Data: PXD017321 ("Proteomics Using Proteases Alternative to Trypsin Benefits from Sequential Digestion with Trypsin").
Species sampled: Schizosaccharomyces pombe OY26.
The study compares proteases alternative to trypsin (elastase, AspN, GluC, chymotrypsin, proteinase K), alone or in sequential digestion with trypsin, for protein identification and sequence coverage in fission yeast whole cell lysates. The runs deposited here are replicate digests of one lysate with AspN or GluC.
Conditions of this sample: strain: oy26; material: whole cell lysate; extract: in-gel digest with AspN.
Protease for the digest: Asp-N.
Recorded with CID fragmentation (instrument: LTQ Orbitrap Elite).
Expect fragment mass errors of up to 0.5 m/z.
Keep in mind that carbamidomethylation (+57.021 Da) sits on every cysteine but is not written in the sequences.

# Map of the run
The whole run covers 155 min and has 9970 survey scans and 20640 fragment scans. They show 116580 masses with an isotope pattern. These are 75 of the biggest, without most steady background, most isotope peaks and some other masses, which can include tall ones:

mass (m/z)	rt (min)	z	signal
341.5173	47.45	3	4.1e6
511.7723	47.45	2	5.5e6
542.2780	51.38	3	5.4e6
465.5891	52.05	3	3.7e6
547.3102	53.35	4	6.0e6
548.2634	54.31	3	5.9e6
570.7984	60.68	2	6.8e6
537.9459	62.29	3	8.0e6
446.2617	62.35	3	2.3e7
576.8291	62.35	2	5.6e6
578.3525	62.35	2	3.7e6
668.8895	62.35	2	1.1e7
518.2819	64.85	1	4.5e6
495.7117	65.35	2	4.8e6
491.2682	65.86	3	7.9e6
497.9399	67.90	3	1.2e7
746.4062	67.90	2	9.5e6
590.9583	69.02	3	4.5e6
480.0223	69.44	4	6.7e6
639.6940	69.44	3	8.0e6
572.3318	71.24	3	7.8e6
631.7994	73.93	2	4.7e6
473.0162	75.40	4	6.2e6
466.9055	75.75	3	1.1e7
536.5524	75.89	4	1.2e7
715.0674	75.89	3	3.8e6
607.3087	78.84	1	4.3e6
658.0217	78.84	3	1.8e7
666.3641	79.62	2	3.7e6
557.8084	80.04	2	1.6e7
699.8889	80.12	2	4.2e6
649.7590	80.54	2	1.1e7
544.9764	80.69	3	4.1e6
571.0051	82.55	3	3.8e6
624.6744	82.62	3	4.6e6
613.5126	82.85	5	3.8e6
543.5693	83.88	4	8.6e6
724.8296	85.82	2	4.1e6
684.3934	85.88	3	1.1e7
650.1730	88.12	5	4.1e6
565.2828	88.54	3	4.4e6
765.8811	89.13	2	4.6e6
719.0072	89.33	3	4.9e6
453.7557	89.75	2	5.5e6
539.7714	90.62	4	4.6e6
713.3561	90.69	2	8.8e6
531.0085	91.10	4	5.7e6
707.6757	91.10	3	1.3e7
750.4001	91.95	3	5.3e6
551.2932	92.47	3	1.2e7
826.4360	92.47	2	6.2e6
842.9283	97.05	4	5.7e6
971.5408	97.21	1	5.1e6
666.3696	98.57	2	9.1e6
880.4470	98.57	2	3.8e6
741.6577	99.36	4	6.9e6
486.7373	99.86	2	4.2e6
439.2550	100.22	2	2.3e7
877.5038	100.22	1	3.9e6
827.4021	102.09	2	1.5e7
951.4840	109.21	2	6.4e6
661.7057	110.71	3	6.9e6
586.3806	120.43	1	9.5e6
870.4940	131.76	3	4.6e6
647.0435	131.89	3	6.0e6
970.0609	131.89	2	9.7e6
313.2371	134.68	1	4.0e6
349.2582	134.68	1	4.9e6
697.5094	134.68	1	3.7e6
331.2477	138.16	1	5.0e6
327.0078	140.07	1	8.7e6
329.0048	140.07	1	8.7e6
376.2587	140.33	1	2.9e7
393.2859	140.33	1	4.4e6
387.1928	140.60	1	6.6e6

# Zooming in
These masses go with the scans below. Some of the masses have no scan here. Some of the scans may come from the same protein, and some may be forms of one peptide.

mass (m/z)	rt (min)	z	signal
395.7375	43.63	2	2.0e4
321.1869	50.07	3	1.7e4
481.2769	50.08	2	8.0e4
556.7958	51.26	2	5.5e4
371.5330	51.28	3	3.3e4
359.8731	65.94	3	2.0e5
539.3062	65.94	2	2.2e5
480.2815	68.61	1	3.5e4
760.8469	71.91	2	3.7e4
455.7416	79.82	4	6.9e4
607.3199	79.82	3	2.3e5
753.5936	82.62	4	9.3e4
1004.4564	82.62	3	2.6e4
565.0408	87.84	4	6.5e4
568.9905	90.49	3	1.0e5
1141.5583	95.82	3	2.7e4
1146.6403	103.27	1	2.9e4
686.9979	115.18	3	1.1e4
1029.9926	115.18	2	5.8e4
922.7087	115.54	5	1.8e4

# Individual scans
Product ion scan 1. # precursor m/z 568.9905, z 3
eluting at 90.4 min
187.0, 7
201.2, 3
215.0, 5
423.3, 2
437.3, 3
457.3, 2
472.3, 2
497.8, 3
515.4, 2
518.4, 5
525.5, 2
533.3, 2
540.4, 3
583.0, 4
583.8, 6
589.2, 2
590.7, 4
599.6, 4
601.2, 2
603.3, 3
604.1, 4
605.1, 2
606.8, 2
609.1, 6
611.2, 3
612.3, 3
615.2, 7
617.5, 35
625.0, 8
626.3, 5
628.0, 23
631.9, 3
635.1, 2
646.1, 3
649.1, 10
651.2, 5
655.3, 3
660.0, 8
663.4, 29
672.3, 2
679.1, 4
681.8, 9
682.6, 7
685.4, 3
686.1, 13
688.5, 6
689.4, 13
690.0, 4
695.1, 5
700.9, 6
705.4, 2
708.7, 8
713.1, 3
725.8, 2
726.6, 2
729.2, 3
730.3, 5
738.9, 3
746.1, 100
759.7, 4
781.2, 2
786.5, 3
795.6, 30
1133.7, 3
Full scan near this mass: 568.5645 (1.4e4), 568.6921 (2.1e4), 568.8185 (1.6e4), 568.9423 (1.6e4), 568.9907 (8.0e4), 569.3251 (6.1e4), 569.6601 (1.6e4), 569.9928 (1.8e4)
Best candidate: DVIEPQYKKYIVLP
Confidence: 0.99
Ions assigned: 746.1 is y12++, 795.6 is y13++ or b13++, 689.4 is y11++ or b11++, 625.0 is y10++, 187.0 is a2+, 215.0 is b2+, 738.9 is b12++, 457.3 is b4+

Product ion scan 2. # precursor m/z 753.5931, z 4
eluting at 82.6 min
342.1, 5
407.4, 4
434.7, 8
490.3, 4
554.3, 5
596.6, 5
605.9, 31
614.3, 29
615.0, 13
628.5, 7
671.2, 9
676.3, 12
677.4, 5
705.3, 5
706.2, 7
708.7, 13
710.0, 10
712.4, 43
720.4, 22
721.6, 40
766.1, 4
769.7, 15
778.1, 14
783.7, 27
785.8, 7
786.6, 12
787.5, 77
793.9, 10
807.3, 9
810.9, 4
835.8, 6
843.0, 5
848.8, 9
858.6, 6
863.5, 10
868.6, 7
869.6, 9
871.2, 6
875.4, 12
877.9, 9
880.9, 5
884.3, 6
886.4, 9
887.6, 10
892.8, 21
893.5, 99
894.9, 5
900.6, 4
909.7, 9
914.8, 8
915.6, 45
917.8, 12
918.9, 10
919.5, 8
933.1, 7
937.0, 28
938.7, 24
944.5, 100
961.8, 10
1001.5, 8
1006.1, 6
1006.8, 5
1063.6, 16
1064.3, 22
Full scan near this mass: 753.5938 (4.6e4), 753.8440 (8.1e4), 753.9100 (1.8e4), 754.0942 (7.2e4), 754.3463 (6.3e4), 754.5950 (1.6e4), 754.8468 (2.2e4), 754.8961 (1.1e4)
Best candidate: DKYPSSVRPFYTMPDPEDPRYSNSY
Confidence: 0.99
Ions assigned: 944.5 is b24+++, 712.4 is b12-H2O++, 721.6 is b12++, 614.3 is y10++, 720.4 is y12++, 892.8 is b15++, 1063.6 is b18++, 778.1 is b13-H2O++, 793.9 is b20+++, 886.4 is y7+, 671.2 is b17+++ or b11++, 1001.5 is y8+, 785.8 is y13++, 1006.1 is b17++, 407.4 is b3+

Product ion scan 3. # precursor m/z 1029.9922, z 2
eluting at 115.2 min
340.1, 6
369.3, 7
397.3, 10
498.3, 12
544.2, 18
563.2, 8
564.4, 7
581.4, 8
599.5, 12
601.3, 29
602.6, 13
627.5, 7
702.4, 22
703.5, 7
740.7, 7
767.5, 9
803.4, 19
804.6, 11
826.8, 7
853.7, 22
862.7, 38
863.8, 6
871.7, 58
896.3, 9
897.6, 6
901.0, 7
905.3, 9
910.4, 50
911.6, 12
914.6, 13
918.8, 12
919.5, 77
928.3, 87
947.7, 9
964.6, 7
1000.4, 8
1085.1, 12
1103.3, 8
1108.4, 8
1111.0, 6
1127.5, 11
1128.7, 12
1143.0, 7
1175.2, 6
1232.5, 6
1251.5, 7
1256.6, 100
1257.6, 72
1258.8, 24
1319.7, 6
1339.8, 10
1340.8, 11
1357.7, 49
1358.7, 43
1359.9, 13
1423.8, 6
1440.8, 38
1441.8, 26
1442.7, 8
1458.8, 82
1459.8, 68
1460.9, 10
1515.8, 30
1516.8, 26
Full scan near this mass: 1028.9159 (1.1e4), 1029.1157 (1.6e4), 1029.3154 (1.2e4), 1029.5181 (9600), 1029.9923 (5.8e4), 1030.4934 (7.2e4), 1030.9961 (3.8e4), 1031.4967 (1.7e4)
Best candidate: DNVANLLSHYETTGPEIW
Confidence: 0.99
Ions assigned: 1256.6 is b11+, 928.3 is b17++, 1458.8 is b13+, 1257.6 is b11+ M+1, 1459.8 is b13+ M+1, 871.7 is b16++, 1357.7 is b12+, 1358.7 is b12+ M+1, 1515.8 is b14+, 601.3 is y5+, 1516.8 is b14+ M+1, 702.4 is y6+, 803.4 is y7+, 544.2 is y4+, 1127.5 is b10+, 804.6 is y7+ M+1, 964.6 is b9+, 627.5 is b6+, 703.5 is y6+ M+1, 1319.7 is y11+, 1232.5 is y10+

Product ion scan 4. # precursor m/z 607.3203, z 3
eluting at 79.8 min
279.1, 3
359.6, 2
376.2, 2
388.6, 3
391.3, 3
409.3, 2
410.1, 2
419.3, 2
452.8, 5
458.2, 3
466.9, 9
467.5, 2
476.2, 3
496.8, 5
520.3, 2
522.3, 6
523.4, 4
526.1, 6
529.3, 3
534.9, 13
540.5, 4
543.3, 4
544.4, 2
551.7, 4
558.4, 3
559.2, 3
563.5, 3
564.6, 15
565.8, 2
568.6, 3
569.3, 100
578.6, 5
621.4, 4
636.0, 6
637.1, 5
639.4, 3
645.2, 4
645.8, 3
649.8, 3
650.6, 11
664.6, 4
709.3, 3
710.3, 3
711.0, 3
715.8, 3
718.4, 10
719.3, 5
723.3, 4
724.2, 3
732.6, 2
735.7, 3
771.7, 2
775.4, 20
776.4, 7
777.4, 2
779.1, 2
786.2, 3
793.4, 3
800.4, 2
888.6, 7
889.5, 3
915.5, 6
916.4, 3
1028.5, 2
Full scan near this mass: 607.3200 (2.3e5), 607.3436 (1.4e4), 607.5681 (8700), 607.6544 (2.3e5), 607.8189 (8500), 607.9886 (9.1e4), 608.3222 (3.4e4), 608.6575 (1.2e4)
Best candidate: DRERVFEIGPVFRAE
Confidence: 0.99
Ions assigned: 569.3 is y14+++, 775.4 is y7+, 534.9 is b13+++, 718.4 is y6+, 466.9 is b7++, 776.4 is y7+ M+1, 888.6 is y8+, 522.3 is y4+, 719.3 is y6+ M+1, 621.4 is y5+, 889.5 is y8+ M+1

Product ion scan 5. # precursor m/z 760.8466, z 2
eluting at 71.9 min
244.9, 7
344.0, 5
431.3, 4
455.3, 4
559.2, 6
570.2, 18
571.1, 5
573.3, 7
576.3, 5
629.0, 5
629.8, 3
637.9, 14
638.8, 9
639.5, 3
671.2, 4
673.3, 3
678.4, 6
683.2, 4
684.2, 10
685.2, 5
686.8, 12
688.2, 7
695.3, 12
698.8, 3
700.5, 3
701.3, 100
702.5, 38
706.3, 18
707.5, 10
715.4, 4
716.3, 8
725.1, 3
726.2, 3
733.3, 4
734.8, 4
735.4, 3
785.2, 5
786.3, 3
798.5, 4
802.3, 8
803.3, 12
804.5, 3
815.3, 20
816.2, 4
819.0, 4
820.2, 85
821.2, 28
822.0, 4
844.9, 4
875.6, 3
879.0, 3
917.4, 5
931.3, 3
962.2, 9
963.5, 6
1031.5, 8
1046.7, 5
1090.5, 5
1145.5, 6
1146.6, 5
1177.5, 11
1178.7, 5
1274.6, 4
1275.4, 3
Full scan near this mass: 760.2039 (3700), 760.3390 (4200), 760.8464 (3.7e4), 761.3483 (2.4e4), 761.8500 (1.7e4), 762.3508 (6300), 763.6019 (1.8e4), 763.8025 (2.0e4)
Best candidate: DEVSKFNPNNEDL
Confidence: 0.99
Ions assigned: 701.3 is y6+, 820.2 is b7+, 821.2 is b7+ M+1, 815.3 is y7+, 706.3 is b6+, 637.9 is b11++, 695.3 is b12++, 803.3 is b7-NH3+, 1177.5 is y10+, 684.2 is y6-NH3+, 707.5 is b6+ M+1, 962.2 is y8+, 1031.5 is b9+, 802.3 is b7-H2O+, 688.2 is b6-H2O+, 244.9 is b2+, 1145.5 is b10+, 559.2 is b5+, 1090.5 is y9+, 1146.6 is b10+ M+1, 917.4 is b8+, 685.2 is y6-NH3+ M+1, 344.0 is b3+, 816.2 is y7+ M+1, 1274.6 is b11+, 683.2 is y6-H2O+, 804.5 is b7-NH3+ M+1

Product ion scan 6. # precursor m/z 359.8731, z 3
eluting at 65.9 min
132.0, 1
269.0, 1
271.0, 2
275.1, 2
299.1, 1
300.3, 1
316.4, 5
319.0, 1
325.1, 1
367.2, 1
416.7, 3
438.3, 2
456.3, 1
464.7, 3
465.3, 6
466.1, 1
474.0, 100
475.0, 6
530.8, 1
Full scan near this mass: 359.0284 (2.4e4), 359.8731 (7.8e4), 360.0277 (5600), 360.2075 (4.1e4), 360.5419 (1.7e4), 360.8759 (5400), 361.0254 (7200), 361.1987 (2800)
Best candidate: DSKFVRVNL
Confidence: 0.99
Ions assigned: 474.0 is b8++, 316.4 is b8+++, 416.7 is b7++, 464.7 is b8-H2O++

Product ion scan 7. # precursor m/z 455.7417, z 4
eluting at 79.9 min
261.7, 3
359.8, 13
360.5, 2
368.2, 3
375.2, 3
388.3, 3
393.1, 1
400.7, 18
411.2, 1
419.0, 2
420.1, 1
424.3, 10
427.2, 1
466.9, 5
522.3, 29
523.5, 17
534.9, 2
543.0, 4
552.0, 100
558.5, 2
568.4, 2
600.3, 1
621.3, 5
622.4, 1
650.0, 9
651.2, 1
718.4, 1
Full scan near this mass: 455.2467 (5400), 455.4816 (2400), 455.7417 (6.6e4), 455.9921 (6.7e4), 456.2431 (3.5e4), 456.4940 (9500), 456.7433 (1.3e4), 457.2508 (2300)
Same neutral mass as scan 4, in a different charge state and at about the same time. The peaks in common include that scan's b7++, y4+ and y5+.
Best candidate: DRERVFEIGPVFRAE
Confidence: 0.99
Ions assigned: 552.0 is b9++, 522.3 is y4+, 400.7 is b10+++, 359.8 is y6++, 650.0 is b11++, 466.9 is b7++, 621.3 is y5+, 388.3 is y7++, 375.2 is y3+, 261.7 is y4++, 622.4 is y5+ M+1

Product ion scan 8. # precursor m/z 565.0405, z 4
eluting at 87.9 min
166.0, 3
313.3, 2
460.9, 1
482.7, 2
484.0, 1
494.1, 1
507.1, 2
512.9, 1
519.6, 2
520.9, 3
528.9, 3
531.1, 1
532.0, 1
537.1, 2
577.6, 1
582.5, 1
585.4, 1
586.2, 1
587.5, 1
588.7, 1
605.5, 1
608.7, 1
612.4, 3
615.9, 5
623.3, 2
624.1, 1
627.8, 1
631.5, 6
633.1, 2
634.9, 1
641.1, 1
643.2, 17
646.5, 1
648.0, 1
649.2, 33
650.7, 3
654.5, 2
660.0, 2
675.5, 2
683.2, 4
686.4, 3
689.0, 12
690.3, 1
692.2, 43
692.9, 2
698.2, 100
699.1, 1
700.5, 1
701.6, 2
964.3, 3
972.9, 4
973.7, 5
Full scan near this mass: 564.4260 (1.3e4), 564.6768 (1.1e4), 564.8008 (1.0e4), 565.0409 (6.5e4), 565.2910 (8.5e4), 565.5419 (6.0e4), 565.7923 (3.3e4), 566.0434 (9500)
Best candidate: no reliable match

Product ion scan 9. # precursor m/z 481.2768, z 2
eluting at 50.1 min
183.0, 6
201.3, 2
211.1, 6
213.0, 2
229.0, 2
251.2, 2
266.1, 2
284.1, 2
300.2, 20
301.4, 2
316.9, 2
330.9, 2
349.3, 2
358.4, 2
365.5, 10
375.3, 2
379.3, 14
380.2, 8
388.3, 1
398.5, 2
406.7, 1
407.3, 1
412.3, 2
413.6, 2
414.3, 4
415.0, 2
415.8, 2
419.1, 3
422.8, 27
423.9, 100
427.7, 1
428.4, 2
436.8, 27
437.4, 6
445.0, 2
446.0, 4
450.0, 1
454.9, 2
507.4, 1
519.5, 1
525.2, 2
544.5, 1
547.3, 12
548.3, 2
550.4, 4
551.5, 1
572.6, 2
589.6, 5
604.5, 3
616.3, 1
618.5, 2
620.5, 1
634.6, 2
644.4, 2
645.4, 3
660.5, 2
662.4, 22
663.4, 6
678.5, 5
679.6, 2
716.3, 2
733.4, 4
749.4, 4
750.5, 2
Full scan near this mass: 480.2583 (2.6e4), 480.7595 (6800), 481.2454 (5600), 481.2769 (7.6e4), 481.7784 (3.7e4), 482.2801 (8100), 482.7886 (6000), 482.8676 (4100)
Best candidate: DPAKLHPLA
Confidence: 0.99
Ions assigned: 423.9 is y8++, 436.8 is b8++, 662.4 is b6+, 300.2 is y3+, 663.4 is b6+ M+1, 678.5 is y6+, 550.4 is y5+, 749.4 is y7+, 284.1 is b3+, 266.1 is b3-H2O+, 644.4 is b6-H2O+, 412.3 is b4+, 750.5 is y7+ M+1, 679.6 is y6+ M+1, 551.5 is y5+ M+1

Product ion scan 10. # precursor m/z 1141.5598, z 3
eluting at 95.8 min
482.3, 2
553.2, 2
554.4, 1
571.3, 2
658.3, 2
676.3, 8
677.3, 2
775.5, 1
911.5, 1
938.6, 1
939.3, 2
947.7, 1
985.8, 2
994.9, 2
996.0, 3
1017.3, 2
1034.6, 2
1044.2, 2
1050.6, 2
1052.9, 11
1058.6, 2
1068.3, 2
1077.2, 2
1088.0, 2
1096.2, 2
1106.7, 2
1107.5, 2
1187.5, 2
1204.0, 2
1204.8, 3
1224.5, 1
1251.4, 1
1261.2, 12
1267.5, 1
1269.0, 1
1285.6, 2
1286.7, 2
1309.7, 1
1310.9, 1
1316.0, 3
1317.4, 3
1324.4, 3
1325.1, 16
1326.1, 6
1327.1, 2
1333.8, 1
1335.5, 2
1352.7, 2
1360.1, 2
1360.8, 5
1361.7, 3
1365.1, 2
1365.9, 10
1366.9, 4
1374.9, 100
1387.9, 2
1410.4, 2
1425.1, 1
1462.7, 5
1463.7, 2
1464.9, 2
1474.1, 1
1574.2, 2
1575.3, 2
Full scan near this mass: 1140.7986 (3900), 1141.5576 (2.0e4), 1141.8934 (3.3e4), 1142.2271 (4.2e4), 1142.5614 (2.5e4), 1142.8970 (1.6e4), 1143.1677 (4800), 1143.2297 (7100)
Best candidate: [+42.0106]-SWLFTRNKEEEPTSKIDSSELQVPTEATAS
Confidence: 0.90
Ions assigned: 1325.1 is b22++, 1052.9 is b17++, 676.3 is y7+, 1462.7 is b11+, 1204.8 is b9+, 1463.7 is b11+ M+1

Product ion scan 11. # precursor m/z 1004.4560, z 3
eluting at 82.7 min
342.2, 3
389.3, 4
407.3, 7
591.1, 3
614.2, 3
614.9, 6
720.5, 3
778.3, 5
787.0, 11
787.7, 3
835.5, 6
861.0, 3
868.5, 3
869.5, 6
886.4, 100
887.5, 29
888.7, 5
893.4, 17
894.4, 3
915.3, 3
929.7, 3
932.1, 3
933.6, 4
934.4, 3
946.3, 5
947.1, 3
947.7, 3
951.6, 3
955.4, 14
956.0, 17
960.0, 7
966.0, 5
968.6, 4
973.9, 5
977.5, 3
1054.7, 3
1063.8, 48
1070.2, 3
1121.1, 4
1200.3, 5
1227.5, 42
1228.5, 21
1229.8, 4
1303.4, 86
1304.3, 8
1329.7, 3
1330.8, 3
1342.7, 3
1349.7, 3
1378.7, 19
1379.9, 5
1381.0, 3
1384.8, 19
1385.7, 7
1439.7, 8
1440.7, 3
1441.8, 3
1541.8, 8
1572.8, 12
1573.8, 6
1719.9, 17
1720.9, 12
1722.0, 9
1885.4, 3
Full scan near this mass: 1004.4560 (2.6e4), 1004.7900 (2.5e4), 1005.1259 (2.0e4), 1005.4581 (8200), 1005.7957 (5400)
Same neutral mass as scan 2, in a different charge state and at about the same time. Shared peaks include that scan's b3+, b18++, y7+, y10++ and y12++.
Best candidate: DKYPSSVRPFYTMPDPEDPRYSNSY
Confidence: 0.90
Ions assigned: 886.4 is y7+, 1303.4 is y22++, 1063.8 is b18++, 1227.5 is y10+, 887.5 is y7+ M+1, 1228.5 is y10+ M+1, 1384.8 is y23++, 893.4 is b15++, 1572.8 is b13+, 787.0 is b13++, 1439.7 is y12+, 407.3 is b3+, 835.5 is b14++, 869.5 is y7-NH3+, 1573.8 is b13+ M+1, 933.6 is b8+, 1440.7 is y12+ M+1, 720.5 is y12++, 868.5 is y7-H2O+, 1441.8 is b12+, 614.2 is y10++, 1342.7 is y11+

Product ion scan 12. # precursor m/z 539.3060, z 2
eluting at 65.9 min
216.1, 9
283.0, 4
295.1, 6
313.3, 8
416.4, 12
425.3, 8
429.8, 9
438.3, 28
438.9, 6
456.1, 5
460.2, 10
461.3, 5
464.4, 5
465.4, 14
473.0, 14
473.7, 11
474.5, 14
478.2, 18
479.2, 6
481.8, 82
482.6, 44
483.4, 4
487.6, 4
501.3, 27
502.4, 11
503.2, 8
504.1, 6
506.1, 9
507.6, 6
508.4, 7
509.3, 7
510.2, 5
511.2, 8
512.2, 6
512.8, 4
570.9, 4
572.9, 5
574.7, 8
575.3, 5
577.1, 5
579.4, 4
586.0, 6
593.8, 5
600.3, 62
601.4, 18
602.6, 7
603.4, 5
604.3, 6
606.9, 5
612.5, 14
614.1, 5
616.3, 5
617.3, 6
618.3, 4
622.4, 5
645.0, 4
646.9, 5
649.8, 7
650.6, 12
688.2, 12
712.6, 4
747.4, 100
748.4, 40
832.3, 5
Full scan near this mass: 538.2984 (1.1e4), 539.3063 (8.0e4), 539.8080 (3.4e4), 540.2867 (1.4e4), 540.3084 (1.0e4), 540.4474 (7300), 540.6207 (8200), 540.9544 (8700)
Best candidate: DSKFVRVNL
Confidence: 0.99
Ions assigned: 747.4 is y6+, 481.8 is y8++, 600.3 is y5+, 748.4 is y6+ M+1, 438.3 is y7++, 501.3 is y4+, 478.2 is b4+, 601.4 is y5+ M+1, 473.7 is b8++, 502.4 is y4+ M+1, 460.2 is b4-H2O+, 479.2 is b4+ M+1, 832.3 is b7+, 577.1 is b5+

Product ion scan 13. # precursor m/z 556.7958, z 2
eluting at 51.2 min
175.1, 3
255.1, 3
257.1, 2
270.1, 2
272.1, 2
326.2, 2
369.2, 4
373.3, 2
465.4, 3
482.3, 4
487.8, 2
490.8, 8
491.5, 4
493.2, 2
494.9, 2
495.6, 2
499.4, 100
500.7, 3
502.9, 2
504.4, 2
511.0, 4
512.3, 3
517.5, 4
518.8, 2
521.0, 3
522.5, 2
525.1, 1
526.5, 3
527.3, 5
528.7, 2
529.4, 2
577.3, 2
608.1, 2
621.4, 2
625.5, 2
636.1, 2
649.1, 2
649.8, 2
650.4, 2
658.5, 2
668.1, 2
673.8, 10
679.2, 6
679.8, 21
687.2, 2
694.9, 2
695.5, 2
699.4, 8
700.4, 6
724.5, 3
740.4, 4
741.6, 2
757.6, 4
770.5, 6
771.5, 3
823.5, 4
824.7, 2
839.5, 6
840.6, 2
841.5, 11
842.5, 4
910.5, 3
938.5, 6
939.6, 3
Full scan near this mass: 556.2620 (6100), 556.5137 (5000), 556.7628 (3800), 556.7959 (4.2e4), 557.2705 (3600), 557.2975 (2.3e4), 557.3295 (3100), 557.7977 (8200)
Best candidate: DRAAYYVVR
Confidence: 0.99
Ions assigned: 499.4 is y8++, 841.5 is y7+, 699.4 is y5+, 839.5 is b7+, 938.5 is b8+, 770.5 is y6+, 823.5 is y7-H2O+, 842.5 is y7+ M+1, 740.4 is b6+, 175.1 is y1+, 255.1 is b2-NH3+, 910.5 is a8+, 939.6 is b8+ M+1, 771.5 is y6+ M+1, 326.2 is b3-NH3+, 840.6 is b7+ M+1

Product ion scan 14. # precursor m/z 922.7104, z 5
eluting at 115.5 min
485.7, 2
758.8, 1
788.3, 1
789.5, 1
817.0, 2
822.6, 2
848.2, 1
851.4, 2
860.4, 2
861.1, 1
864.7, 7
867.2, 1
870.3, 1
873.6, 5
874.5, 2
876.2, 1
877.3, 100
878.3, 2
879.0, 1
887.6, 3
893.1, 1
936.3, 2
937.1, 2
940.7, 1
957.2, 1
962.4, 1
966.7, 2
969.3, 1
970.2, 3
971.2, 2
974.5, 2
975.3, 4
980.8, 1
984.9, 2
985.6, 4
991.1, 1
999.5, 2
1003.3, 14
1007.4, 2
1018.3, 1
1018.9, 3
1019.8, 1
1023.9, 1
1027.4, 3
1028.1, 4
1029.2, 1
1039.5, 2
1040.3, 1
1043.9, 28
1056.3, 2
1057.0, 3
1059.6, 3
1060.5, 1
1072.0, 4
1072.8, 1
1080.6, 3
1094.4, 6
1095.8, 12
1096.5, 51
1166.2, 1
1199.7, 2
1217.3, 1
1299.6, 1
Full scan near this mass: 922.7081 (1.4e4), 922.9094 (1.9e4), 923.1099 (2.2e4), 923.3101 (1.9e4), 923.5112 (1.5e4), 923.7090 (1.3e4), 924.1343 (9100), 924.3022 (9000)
Best candidate: unidentified

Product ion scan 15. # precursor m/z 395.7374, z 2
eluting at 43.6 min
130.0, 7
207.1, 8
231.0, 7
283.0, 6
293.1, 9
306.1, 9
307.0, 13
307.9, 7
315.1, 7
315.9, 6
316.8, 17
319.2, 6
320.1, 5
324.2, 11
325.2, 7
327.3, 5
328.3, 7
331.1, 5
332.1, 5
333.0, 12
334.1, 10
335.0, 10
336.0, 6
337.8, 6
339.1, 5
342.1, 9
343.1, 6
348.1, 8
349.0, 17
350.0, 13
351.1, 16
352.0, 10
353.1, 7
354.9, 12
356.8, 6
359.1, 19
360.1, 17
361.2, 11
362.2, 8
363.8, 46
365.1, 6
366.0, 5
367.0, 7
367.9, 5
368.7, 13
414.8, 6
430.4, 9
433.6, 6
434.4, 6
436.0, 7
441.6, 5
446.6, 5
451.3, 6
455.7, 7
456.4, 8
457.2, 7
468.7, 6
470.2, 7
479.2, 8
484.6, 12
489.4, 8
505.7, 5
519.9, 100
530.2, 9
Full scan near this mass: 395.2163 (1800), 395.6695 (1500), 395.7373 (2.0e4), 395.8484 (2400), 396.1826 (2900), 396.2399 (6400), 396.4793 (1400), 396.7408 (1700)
Best candidate: no peptide assigned

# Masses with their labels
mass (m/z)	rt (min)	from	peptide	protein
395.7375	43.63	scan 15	unknown	-
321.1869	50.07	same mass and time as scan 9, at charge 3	DPAKLHPLA	tim23
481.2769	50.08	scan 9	DPAKLHPLA	tim23
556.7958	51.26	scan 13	DRAAYYVVR	cys11
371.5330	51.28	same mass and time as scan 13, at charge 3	DRAAYYVVR	cys11
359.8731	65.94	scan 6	DSKFVRVNL	dps1
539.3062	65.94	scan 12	DSKFVRVNL	dps1
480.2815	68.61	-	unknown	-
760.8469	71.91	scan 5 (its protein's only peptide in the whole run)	DEVSKFNPNNEDL	spt5 (rests on one peptide)
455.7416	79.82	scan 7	DRERVFEIGPVFRAE	dps1
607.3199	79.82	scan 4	DRERVFEIGPVFRAE	dps1
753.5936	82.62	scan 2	DKYPSSVRPFYTMPDPEDPRYSNSY	dps1
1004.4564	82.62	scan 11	DKYPSSVRPFYTMPDPEDPRYSNSY	dps1
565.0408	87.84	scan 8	unknown	-
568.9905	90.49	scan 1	DVIEPQYKKYIVLP	cys11
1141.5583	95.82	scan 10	[+42.0106]-SWLFTRNKEEEPTSKIDSSELQVPTEATAS	tim23
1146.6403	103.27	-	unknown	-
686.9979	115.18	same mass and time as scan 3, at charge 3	DNVANLLSHYETTGPEIW	cys11
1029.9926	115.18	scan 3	DNVANLLSHYETTGPEIW	cys11
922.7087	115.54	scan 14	unknown	-

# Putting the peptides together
- Scans 1, 3 and 13: 3 peptides of Cysteine synthase 1 (cys11, O59701). These scans cover residues 55-63, 158-175 and 338-351 of its 351 residues.
- Scans 2, 4, 6, 7, 11 and 12: 3 peptides of Aspartate--tRNA ligase, cytoplasmic (dps1, O74407). These scans cover residues 226-234, 319-333 and 470-494 of its 580 residues.
- Scans 9 and 10: 2 peptides of Mitochondrial import inner membrane translocase subunit tim23 (tim23, Q9USM7). These scans cover residues 2-31 and 40-48 of its 210 residues.